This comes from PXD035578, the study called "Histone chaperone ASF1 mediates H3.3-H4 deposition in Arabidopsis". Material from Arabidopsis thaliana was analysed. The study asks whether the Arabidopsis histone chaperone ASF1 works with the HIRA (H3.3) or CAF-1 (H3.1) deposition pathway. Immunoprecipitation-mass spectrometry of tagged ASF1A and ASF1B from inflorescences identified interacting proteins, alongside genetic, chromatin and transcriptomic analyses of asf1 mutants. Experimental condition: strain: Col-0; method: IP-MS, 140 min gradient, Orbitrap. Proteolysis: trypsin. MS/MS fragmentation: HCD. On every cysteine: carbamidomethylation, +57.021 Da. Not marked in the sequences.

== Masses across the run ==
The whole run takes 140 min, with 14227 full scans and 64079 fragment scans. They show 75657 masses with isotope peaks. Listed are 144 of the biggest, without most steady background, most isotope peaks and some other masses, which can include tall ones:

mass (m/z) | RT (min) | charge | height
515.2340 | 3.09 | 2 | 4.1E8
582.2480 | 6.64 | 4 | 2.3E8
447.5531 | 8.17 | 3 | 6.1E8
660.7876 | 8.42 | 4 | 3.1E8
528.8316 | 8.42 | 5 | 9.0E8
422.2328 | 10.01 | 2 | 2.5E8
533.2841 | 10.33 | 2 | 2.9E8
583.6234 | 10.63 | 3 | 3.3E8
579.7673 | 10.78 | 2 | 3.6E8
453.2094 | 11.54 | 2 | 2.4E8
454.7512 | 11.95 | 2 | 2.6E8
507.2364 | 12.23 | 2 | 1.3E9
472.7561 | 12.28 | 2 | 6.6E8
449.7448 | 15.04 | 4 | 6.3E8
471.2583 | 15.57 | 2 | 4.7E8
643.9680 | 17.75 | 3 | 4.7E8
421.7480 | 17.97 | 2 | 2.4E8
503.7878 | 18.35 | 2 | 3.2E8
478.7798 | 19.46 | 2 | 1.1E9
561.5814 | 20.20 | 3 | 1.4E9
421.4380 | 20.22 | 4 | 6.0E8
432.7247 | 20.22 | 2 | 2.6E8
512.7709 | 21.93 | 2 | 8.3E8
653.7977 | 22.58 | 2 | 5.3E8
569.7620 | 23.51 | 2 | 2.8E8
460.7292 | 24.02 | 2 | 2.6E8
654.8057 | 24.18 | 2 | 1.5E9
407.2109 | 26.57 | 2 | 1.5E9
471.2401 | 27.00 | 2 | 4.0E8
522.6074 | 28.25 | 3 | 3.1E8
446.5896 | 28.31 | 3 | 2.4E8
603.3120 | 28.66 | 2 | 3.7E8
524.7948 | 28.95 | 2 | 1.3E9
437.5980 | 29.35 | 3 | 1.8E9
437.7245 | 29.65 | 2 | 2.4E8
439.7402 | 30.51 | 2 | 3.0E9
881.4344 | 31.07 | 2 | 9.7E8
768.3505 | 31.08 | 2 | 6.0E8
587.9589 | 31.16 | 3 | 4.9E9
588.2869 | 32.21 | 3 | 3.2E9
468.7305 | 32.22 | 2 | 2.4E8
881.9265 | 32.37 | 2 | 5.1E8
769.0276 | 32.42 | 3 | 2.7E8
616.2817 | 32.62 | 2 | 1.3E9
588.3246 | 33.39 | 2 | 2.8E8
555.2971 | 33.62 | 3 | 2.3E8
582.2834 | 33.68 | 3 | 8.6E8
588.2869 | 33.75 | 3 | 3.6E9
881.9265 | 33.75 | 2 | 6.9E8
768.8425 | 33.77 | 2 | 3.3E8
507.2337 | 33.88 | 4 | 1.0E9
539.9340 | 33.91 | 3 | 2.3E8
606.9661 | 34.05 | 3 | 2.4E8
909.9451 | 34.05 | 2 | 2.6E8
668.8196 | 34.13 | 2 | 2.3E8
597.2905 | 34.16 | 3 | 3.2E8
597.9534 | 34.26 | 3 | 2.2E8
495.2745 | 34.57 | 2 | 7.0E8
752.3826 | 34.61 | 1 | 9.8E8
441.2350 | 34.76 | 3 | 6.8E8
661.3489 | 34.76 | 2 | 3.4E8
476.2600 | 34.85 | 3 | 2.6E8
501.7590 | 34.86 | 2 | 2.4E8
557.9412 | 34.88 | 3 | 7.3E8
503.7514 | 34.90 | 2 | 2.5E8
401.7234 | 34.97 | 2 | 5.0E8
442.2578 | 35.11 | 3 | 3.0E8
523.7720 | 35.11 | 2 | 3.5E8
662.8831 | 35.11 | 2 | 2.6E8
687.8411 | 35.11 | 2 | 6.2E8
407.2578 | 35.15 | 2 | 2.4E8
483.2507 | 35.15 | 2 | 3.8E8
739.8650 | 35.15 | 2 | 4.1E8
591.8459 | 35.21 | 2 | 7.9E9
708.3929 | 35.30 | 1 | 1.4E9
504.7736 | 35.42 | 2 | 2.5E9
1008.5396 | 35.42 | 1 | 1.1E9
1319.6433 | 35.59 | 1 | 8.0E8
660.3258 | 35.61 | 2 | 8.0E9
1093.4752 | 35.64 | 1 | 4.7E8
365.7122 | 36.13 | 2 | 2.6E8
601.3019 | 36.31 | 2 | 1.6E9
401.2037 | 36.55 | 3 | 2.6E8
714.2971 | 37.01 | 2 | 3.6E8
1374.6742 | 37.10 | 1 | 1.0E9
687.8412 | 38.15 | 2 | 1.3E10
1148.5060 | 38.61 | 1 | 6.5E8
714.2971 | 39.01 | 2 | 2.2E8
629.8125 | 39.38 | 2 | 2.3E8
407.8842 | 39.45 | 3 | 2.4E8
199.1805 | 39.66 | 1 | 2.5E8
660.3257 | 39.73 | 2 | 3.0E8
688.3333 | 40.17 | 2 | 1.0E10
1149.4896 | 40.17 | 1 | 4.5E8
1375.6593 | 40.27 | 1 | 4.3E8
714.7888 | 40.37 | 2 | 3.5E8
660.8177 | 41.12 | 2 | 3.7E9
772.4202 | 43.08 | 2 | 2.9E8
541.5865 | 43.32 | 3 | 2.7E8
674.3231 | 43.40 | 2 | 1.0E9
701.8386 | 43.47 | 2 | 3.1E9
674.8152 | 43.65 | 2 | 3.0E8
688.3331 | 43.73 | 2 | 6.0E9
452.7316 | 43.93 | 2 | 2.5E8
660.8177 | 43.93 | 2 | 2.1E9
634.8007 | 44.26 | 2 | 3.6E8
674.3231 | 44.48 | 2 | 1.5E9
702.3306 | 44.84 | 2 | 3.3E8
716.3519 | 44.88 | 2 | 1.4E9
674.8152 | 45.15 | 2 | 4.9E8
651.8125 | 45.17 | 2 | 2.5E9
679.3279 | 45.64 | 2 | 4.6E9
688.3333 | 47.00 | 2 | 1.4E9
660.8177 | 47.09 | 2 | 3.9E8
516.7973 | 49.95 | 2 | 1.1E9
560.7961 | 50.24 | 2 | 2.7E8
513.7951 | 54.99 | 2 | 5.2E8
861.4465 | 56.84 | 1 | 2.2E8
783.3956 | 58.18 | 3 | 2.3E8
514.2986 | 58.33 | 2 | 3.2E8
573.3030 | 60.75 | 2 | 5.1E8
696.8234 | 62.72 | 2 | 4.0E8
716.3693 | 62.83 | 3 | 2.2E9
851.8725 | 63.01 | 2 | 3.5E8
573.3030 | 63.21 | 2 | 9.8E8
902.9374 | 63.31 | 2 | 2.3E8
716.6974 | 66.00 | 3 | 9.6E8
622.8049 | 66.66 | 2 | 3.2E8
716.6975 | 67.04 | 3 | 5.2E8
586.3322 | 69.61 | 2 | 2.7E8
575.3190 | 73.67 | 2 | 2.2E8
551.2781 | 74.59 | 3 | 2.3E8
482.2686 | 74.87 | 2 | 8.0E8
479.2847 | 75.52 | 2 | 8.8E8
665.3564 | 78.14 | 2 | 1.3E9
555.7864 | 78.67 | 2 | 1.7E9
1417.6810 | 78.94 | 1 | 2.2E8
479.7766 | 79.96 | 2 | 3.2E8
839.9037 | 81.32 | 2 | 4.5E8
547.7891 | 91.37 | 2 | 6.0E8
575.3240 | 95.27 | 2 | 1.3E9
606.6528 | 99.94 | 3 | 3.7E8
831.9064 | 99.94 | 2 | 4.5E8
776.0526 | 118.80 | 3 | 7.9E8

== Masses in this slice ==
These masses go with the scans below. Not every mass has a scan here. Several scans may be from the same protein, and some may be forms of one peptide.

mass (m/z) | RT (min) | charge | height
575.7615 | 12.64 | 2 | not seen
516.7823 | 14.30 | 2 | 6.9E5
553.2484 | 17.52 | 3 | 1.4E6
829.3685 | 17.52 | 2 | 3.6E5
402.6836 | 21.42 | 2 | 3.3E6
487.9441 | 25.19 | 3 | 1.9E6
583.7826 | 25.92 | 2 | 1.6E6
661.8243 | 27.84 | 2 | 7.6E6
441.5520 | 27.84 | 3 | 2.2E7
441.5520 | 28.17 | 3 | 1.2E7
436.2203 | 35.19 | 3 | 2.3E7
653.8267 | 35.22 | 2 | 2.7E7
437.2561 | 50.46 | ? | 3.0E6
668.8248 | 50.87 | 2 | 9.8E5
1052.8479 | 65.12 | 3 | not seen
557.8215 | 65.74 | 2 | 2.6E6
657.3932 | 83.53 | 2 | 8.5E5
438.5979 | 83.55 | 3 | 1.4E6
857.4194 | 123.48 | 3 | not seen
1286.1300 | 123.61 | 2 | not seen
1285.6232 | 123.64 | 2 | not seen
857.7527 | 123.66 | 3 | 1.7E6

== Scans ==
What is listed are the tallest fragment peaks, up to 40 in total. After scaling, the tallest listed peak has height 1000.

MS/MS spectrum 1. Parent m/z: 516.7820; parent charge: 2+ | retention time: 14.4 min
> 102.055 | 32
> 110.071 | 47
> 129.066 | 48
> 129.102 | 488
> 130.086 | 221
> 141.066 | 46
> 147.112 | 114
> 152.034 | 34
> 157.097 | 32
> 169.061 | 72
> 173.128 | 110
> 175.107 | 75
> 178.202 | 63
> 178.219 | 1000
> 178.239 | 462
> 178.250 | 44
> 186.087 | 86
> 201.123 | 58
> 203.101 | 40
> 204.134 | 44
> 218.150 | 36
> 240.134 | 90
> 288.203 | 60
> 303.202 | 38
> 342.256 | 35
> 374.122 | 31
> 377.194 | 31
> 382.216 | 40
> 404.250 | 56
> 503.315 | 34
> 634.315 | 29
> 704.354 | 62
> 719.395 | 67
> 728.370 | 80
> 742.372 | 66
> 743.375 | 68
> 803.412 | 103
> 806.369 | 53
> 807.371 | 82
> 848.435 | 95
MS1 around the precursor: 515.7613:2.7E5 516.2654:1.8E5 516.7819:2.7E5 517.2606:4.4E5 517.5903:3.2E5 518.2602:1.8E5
Suggested sequence: TKVDEELAK
Match confidence: 90%
From: Nuclear-pore anchor (NUA, A4GSN8)
Peak assignments:
129.102  y_1-H2O
130.086  y_1-NH3
147.112  y_1
803.412  y_7
704.354  y_6
201.123  y_2-NH3
218.150  y_2
102.055  Imm-E

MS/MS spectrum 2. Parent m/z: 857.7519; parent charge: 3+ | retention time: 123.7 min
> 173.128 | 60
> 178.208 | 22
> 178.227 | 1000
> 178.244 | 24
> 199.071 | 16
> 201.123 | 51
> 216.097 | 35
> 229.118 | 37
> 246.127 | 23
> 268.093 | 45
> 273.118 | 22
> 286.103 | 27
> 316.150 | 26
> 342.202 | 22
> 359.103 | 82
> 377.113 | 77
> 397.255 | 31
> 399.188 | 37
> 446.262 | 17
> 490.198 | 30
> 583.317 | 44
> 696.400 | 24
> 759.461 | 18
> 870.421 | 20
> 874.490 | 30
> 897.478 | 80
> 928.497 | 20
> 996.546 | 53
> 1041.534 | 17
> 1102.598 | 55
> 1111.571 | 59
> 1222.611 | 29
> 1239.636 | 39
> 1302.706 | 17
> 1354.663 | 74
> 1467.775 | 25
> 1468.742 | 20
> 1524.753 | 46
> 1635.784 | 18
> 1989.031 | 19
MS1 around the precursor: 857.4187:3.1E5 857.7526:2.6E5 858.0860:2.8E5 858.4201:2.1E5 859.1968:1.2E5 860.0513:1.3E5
Suggested sequence: DTCIVELSQGLDQDVSNLGEHIK with an M+1 precursor
Match confidence: 99%
From: hypothetical protein (AT9943_LOCUS9299, A0A7G2EFV0)
Peak assignments:
359.103  b_3-H2O
897.478  y_8
377.113  b_3
1354.663  y_12
1111.571  y_10
996.546  y_9
1524.753  y_14
583.317  y_5
1239.636  y_11
397.255  y_3
490.198  b_4
1222.611  y_11-NH3
696.400  y_6
273.118  internal SQG
342.202  internal IVE
870.421  y_16^2
1635.784  y_15-NH3
199.071  b_2-H2O

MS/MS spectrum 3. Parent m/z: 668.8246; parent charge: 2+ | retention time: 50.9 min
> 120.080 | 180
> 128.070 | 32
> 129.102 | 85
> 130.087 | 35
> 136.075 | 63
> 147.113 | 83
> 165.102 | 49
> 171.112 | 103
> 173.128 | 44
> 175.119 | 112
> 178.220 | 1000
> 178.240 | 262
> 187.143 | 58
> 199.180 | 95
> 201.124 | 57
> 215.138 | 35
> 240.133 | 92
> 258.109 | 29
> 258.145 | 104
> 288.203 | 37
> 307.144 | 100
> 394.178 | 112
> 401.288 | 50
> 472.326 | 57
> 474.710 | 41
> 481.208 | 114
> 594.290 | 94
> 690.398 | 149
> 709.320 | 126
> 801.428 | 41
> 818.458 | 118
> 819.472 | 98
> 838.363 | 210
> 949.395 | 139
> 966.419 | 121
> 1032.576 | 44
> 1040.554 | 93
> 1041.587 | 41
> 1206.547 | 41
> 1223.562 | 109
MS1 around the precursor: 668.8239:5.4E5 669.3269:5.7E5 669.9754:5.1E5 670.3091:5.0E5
Suggested sequence: IGSLQEDLSSCK
Match confidence: 99%
From: Nuclear-pore anchor (NUA, A4GSN8)
Peak assignments:
838.363  y_7
949.395  y_8-NH3
709.320  y_6
966.419  y_8
481.208  y_4
394.178  y_3
1223.562  y_11
258.145  b_3
171.112  b_2
307.144  y_2
594.290  y_5
240.133  b_3-H2O
129.102  y_1-H2O
147.113  y_1
474.710  y_8-H2O^2
1206.547  y_11-NH3
130.087  y_1-NH3

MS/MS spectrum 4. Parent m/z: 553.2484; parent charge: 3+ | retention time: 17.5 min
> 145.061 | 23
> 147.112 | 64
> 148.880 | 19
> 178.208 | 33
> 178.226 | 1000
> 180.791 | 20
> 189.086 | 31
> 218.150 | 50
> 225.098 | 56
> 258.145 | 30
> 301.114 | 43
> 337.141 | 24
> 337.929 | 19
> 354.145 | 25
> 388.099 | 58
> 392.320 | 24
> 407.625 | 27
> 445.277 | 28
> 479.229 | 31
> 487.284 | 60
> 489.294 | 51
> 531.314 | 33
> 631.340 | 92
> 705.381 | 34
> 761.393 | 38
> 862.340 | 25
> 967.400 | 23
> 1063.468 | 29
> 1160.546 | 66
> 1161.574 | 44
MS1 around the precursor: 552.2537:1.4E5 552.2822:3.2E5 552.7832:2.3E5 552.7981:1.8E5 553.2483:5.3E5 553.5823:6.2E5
Suggested sequence: GSESHPDTSEGENLAK
Match confidence: 90%
From: Nuclear-pore anchor (NUA, A4GSN8)
Peak assignments:
631.340  y_6
1160.546  y_11
147.112  y_1
218.150  y_2
445.277  y_4
145.061  b_2

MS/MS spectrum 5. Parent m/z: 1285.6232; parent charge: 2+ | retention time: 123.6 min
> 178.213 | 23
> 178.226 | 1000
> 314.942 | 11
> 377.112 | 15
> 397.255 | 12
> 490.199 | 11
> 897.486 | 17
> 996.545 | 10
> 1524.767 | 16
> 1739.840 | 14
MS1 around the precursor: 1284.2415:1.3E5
Suggested sequence: DTCIVELSQGLDQDVSNLGEHIK
Match confidence: 90%
From: hypothetical protein (AT9943_LOCUS9299, A0A7G2EFV0)
Peak assignments:
897.486  y_8
1524.767  y_14
377.112  b_3
1739.840  y_16
397.255  y_3
490.199  b_4
996.545  y_9

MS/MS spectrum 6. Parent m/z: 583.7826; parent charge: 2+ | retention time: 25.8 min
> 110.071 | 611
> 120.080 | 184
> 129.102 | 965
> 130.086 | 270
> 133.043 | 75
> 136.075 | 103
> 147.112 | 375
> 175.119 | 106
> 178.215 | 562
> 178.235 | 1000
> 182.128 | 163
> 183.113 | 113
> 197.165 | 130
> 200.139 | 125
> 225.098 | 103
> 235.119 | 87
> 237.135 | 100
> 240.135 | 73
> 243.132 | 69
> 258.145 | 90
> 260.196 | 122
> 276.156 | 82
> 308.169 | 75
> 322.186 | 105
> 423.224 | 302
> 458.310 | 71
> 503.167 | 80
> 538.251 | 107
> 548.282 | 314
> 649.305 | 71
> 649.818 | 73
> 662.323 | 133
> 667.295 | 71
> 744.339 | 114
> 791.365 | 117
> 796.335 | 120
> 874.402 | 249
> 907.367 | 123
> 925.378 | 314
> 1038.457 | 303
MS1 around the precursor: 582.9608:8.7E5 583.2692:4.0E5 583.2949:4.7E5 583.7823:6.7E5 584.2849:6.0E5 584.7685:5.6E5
Suggested sequence: KLEEEDFEK
Match confidence: 99%
From: UDP-N-acetylmuramoyl-L-alanyl-D-glutamate--2,6-diaminopimelate ligase MurE homolog, chloroplastic (MURE, F4I3P9)
Peak assignments:
129.102  y_1-H2O
147.112  y_1
925.378  y_7
1038.457  y_8
423.224  y_3
130.086  y_1-NH3
120.080  Imm-F
907.367  y_7-H2O
796.335  y_6
744.339  b_6
538.251  y_4
258.145  y_2-H2O
276.156  y_2
667.295  y_5

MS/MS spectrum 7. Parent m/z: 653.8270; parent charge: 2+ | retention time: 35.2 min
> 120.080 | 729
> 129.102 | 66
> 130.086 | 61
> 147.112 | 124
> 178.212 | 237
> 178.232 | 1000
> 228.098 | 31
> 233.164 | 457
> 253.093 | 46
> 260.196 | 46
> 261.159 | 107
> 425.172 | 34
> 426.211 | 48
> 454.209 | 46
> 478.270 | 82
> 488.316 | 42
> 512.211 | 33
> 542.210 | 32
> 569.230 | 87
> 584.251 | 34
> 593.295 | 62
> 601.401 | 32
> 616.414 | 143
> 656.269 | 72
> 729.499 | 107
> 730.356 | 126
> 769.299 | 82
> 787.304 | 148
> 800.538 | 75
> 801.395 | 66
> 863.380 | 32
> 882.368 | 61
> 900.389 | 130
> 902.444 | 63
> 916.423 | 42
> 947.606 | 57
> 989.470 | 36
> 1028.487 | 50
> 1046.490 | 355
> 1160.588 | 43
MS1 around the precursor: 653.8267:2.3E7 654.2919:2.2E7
Suggested sequence: FLGSTAHDSMLK
Match confidence: 99%
From: WD repeat-containing protein 55 (WDR55, O80775)
Peak assignments:
120.080  Imm-F
233.164  a_2
1046.490  y_10
730.356  y_6
147.112  y_1
261.159  b_2
478.270  y_4
129.102  y_1-H2O
801.395  y_7
902.444  y_8
593.295  y_5
130.086  y_1-NH3
1028.487  y_10-H2O
253.093  internal HD
260.196  y_2
916.423  b_9
989.470  y_9

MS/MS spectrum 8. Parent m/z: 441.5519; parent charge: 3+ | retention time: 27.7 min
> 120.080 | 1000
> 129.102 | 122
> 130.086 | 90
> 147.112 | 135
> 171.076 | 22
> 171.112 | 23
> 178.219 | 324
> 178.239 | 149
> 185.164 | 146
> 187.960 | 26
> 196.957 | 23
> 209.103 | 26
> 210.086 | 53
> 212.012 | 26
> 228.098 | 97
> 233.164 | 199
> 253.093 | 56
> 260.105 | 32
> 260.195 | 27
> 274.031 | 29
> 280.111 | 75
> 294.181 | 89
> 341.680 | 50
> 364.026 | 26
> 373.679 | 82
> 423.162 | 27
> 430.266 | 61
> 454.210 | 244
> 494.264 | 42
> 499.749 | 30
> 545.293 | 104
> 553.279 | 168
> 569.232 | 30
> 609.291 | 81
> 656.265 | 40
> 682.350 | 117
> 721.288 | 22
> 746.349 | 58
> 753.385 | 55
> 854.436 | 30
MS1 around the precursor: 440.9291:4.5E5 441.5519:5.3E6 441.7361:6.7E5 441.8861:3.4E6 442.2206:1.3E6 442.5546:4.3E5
Relative to scan 7, this peptide measures about 15.99 Da heavier. Shared peaks include that scan's y_1 and y_2. Moved by the same mass: that scan's y_4 to 494.264, y_5 to 609.291, y_6 to 746.349.
Suggested sequence: FLGSTAHDSM[Oxidation]LK
Match confidence: 90%
From: WD repeat-containing protein 55 (WDR55, O80775)
Peak assignments:
120.080  Imm-F
233.164  a_2
147.112  y_1
129.102  y_1-H2O
682.350  y_6-CH4SO
545.293  y_5-CH4SO
130.086  y_1-NH3
373.679  y_6^2
609.291  y_5
430.266  y_4-CH4SO
746.349  y_6
253.093  internal HD
753.385  y_7-CH4SO
341.680  y_6-CH4SO^2
494.264  y_4
854.436  y_8-CH4SO
260.195  y_2
209.103  internal AH
171.112  internal LG

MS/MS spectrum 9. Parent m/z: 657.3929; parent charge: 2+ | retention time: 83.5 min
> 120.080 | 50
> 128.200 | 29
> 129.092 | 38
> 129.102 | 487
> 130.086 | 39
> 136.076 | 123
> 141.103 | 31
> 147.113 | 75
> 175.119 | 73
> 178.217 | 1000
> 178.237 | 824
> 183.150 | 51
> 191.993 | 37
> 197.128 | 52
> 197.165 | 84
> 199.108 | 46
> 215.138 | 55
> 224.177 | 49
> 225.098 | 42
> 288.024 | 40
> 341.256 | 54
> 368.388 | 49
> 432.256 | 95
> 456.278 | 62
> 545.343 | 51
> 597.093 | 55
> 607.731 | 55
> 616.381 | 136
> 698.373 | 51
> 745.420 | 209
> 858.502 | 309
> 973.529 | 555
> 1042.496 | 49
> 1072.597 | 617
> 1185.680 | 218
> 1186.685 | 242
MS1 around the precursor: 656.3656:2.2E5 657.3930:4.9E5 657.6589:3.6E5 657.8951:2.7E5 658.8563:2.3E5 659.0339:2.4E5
Suggested sequence: KLVDIEALGLSR
Match confidence: 99%
From: hypothetical protein (AT9943_LOCUS9299, A0A7G2EFV0)
Peak assignments:
1072.597  y_10
973.529  y_9
858.502  y_8
1186.685  y_11 13C
1185.680  y_11
745.420  y_7
616.381  y_6
432.256  y_4
175.119  y_1
456.278  b_4
341.256  b_3
545.343  y_5
224.177  b_2-H2O

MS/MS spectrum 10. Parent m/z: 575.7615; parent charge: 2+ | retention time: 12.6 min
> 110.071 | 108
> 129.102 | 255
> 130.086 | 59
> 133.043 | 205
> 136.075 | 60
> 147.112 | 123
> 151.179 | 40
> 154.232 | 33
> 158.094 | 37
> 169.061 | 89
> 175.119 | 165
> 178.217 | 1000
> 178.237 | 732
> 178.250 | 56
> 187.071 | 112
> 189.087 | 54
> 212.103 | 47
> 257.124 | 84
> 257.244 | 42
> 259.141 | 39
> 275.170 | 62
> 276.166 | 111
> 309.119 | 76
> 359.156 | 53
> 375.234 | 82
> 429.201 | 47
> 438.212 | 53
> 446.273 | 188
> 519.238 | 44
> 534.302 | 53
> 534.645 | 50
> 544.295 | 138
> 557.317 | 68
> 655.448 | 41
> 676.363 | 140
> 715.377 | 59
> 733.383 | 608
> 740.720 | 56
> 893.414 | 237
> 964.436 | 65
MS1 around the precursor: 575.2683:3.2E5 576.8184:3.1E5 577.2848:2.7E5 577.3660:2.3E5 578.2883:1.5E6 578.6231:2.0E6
Suggested sequence: EGACGTEAVTR
Match confidence: 99%
From: Paired amphipathic helix protein Sin3-like 5 (SNL5, Q9XIE1)
Peak assignments:
733.383  y_7
893.414  y_8
133.043  Imm-C(cam)
446.273  y_4
175.119  y_1
676.363  y_6
187.071  b_2
276.166  y_2
169.061  b_2-H2O
375.234  y_3
715.377  y_7-H2O
359.156  internal GTEA
259.141  y_2-NH3
158.094  y_1-NH3

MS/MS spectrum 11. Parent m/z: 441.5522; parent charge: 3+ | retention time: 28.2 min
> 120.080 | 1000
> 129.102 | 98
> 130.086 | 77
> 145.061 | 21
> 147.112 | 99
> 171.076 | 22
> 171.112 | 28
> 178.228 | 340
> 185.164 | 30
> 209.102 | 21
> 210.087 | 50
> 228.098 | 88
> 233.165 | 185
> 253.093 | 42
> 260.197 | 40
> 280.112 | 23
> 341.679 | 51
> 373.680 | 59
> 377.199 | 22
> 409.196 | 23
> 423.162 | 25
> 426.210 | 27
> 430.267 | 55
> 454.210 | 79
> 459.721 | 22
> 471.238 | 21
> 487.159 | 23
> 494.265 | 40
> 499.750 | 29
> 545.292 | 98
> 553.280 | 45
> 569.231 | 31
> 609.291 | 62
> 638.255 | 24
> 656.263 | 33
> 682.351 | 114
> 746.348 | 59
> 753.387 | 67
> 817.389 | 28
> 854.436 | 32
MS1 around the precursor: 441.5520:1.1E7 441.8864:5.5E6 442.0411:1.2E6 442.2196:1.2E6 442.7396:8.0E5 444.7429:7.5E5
The same precursor as scan 8 and at about the same time. The peaks in common include that scan's y_1, y_2, y_4, y_5, y_6 and y_6^2.
Suggested sequence: FLGSTAHDSM[Oxidation]LK
Match confidence: 99%
From: WD repeat-containing protein 55 (WDR55, O80775)
Peak assignments:
120.080  Imm-F
233.165  a_2
682.351  y_6-CH4SO
147.112  y_1
545.292  y_5-CH4SO
129.102  y_1-H2O
130.086  y_1-NH3
753.387  y_7-CH4SO
609.291  y_5
746.348  y_6
373.680  y_6^2
430.267  y_4-CH4SO
341.679  y_6-CH4SO^2
253.093  internal HD
260.197  y_2
494.265  y_4
854.436  y_8-CH4SO
171.112  internal LG
817.389  y_7
409.196  y_7^2
487.159  internal HDSM[Oxidation]
459.721  y_8^2
377.199  y_7-CH4SO^2
145.061  internal GS
209.102  internal AH

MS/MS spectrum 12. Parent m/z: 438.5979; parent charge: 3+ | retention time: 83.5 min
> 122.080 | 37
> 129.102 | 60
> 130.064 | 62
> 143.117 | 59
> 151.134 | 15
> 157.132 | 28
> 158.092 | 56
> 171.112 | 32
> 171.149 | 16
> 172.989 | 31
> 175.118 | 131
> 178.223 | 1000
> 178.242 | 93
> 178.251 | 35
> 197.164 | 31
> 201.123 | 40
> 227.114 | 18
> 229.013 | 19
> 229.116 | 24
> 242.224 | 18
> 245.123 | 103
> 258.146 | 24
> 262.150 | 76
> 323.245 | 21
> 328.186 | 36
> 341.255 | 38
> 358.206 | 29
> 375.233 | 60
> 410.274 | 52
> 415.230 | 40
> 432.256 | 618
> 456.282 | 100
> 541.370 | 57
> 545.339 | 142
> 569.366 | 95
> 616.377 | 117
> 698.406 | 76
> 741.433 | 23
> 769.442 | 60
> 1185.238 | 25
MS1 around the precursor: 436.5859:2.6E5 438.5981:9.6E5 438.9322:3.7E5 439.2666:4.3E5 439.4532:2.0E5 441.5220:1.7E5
The same neutral mass as scan 9, in a different charge state and at about the same time. Recurring here: scan 9's b_3, b_4, y_1, y_4, y_5 and y_6.
Suggested sequence: KLVDIEALGLSR
Match confidence: 99%
From: hypothetical protein (AT9943_LOCUS9299, A0A7G2EFV0)
Peak assignments:
432.256  y_4
545.339  y_5
175.118  y_1
616.377  y_6
245.123  y_2-NH3
456.282  b_4
569.366  b_5
698.406  b_6
262.150  y_2
769.442  b_7
375.233  y_3
143.117  internal LG-CO
541.370  a_5
158.092  y_1-NH3
415.230  y_4-NH3
201.123  internal LS
341.255  b_3
328.186  internal LVD
171.112  internal LG
358.206  y_3-NH3
229.116  internal DI
258.146  internal GLS
323.245  b_3-H2O

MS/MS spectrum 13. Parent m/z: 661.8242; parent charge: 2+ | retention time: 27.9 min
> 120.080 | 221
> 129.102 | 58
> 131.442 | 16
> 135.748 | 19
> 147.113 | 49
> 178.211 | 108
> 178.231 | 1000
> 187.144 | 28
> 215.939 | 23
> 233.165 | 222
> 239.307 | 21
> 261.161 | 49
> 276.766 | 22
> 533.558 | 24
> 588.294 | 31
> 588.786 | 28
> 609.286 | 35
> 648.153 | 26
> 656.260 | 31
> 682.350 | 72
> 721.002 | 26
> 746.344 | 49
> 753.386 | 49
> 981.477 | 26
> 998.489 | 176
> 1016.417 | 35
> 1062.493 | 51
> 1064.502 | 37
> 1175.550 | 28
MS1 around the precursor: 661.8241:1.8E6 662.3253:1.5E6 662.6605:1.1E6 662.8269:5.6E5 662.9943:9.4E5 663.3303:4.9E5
The same neutral mass as scan 8, at another charge and at about the same time. The peaks in common include that scan's y_1, y_5 and y_6.
Suggested sequence: FLGSTAHDSM[Oxidation]LK
Match confidence: 90%
From: WD repeat-containing protein 55 (WDR55, O80775)
Peak assignments:
233.165  a_2
120.080  Imm-F
998.489  y_10-CH4SO
682.350  y_6-CH4SO
129.102  y_1-H2O
1062.493  y_10
746.344  y_6
753.386  y_7-CH4SO
261.161  b_2
147.113  y_1
609.286  y_5
588.294  y_11^2
1175.550  y_11

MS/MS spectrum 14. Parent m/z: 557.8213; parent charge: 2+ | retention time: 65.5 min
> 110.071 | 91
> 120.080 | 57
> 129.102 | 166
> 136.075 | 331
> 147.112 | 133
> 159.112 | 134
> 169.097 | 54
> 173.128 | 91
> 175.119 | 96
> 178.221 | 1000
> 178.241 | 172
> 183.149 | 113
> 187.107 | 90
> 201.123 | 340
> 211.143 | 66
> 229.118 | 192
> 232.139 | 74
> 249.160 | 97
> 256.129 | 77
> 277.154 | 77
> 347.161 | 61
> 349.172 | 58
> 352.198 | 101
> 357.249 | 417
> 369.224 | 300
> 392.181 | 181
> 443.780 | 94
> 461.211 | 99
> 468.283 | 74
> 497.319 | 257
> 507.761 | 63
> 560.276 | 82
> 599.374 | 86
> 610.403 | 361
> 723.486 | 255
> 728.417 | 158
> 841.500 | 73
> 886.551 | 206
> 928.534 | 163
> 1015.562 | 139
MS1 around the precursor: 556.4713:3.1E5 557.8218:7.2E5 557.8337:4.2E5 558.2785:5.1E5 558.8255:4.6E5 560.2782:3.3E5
Suggested sequence: VSSLELEPIK
Match confidence: 99%
From: hypothetical protein (AT9943_LOCUS9299, A0A7G2EFV0)
Peak assignments:
357.249  y_3
129.102  y_1-H2O
928.534  y_8
728.417  y_6
1015.562  y_9
159.112  a_2
147.112  y_1
187.107  b_2
599.374  y_5
256.129  b_3-H2O
468.283  y_4-H2O
841.500  y_7
169.097  b_2-H2O
Likely interfering peptide: DIYLLKPPR (2+, m/z 557.83): y_1 175.119, b_2 229.118, y_3 369.224, b_3 392.181, y_4 497.319, y_5 610.403, y_6 723.486, y_7 886.551

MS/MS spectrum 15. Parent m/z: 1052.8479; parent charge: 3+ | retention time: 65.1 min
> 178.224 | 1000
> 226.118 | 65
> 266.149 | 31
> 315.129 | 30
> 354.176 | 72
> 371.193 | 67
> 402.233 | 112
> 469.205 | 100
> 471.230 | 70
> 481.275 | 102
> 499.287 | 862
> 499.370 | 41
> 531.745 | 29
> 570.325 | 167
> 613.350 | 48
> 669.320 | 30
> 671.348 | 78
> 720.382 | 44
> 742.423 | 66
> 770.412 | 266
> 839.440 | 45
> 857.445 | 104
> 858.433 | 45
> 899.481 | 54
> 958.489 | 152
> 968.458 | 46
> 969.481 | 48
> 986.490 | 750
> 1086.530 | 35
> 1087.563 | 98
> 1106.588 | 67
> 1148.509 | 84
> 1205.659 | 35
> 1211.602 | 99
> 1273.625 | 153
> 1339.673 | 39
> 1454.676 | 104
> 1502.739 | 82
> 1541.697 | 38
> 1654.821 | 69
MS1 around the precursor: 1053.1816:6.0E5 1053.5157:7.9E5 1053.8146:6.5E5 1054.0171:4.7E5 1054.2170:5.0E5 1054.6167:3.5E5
Suggested sequence: RQADSLVSEPQQDSLTQGETSSEIAPPASK
Match confidence: 99%
From: Nuclear-pore anchor (NUA, A4GSN8)
Peak assignments:
499.287  y_5
986.490  b_9
770.412  b_7
570.325  y_6
1273.625  y_13
958.489  a_9
402.233  y_4
1454.676  b_13
857.445  b_8
481.275  y_5-H2O
469.205  internal PQQD
1211.602  b_11
1087.563  y_11
1502.739  y_15
671.348  b_6
354.176  internal PQQ
471.230  b_4
1654.821  b_15
742.423  a_7
226.118  internal PQ
899.481  y_9
839.440  b_8-H2O
1339.673  b_12
266.149  internal APP
315.129  internal QAD
669.320  internal PQQDSL

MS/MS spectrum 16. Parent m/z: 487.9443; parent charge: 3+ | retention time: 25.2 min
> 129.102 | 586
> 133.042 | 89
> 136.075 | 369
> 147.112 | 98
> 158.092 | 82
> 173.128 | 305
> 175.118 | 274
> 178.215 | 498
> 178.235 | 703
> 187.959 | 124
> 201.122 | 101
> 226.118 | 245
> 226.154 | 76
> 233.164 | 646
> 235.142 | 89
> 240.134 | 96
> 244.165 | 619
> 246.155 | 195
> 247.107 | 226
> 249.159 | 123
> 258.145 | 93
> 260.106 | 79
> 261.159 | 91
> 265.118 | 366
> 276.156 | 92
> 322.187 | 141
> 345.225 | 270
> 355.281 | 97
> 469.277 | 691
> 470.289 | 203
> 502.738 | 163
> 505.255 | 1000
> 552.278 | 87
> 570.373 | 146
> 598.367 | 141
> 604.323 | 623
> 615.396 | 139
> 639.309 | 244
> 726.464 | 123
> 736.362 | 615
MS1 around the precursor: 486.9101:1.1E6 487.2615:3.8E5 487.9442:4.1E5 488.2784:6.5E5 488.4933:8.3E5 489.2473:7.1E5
Suggested sequence: RLISQKPSTEFR
Match confidence: 99%
From: Nuclear-pore anchor (NUA, A4GSN8)
Peak assignments:
736.362  y_6
175.118  y_1
226.118  y_3^2
639.309  y_5
570.373  a_5
598.367  b_5
322.187  y_2
726.464  b_6
355.281  a_3
552.278  y_4
158.092  y_1-NH3

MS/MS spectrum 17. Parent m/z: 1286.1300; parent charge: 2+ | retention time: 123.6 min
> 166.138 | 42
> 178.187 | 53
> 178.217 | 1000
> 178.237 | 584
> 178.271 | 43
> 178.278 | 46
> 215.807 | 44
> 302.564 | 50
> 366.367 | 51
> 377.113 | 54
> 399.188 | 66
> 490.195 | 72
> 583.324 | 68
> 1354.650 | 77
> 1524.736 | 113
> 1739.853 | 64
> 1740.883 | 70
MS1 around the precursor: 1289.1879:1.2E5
Suggested sequence: DTCIVELSQGLDQDVSNLGEHIK with an M+1 precursor
Match confidence: 90%
From: hypothetical protein (AT9943_LOCUS9299, A0A7G2EFV0)
Peak assignments:
1524.736  y_14
1354.650  y_12
490.195  b_4
583.324  y_5
1739.853  y_16
377.113  b_3

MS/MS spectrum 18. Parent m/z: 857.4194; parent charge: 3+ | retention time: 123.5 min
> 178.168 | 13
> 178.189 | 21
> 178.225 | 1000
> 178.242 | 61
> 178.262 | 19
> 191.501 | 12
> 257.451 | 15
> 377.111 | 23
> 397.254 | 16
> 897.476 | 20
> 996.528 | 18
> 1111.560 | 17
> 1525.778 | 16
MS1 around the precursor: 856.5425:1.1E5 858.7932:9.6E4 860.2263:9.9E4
The same neutral mass as scan 5, at another charge and at about the same time. The peaks in common include that scan's b_3, y_3 and y_8.
Suggested sequence: DTCIVELSQGLDQDVSNLGEHIK
Match confidence: 60%
From: hypothetical protein (AT9943_LOCUS9299, A0A7G2EFV0), if the peptide is right
Peak assignments:
377.111  b_3
897.476  y_8
1111.560  y_10
397.254  y_3

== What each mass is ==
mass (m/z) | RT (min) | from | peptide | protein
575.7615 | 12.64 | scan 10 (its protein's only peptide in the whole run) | EGACGTEAVTR | SNL5 (rests on one peptide)
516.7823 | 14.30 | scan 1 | TKVDEELAK | NUA
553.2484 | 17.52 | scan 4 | GSESHPDTSEGENLAK | NUA
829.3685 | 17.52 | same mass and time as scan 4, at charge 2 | GSESHPDTSEGENLAK | NUA
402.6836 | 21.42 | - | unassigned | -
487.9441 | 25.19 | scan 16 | RLISQKPSTEFR | NUA
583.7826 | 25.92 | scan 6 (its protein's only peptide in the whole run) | KLEEEDFEK | MURE (rests on one peptide)
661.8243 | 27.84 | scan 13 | FLGSTAHDSM[Oxidation]LK | WDR55
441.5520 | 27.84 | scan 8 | FLGSTAHDSM[Oxidation]LK | WDR55
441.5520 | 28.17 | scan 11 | FLGSTAHDSM[Oxidation]LK | WDR55
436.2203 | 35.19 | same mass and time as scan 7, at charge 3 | FLGSTAHDSMLK | WDR55
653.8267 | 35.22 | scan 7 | FLGSTAHDSMLK | WDR55
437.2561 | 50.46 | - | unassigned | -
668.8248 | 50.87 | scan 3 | IGSLQEDLSSCK | NUA
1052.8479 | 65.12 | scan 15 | RQADSLVSEPQQDSLTQGETSSEIAPPASK | NUA
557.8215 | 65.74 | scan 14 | VSSLELEPIK | hypothetical protein (A0A7G2EFV0)
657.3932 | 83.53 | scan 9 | KLVDIEALGLSR | hypothetical protein (A0A7G2EFV0)
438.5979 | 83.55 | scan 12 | KLVDIEALGLSR | hypothetical protein (A0A7G2EFV0)
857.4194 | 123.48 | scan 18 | DTCIVELSQGLDQDVSNLGEHIK (uncertain) | hypothetical protein (A0A7G2EFV0), if the peptide is right
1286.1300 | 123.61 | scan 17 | DTCIVELSQGLDQDVSNLGEHIK with an M+1 precursor | hypothetical protein (A0A7G2EFV0)
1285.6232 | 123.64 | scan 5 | DTCIVELSQGLDQDVSNLGEHIK | hypothetical protein (A0A7G2EFV0)
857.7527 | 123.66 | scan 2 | DTCIVELSQGLDQDVSNLGEHIK with an M+1 precursor | hypothetical protein (A0A7G2EFV0)

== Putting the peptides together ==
- Scans 1, 3, 4, 15 and 16: 5 peptides of Nuclear-pore anchor (NUA, A4GSN8). These scans cover residues 254-265, 1556-1564, 1685-1696, 1757-1786 and 1790-1805 of its 2093 residues.
- Scans 2, 5, 9, 12, 14 and 17: 3 peptides of hypothetical protein (AT9943_LOCUS9299, A0A7G2EFV0). These scans cover residues 95-127 and 214-225 of its 288 residues. Scan 18 may belong here too.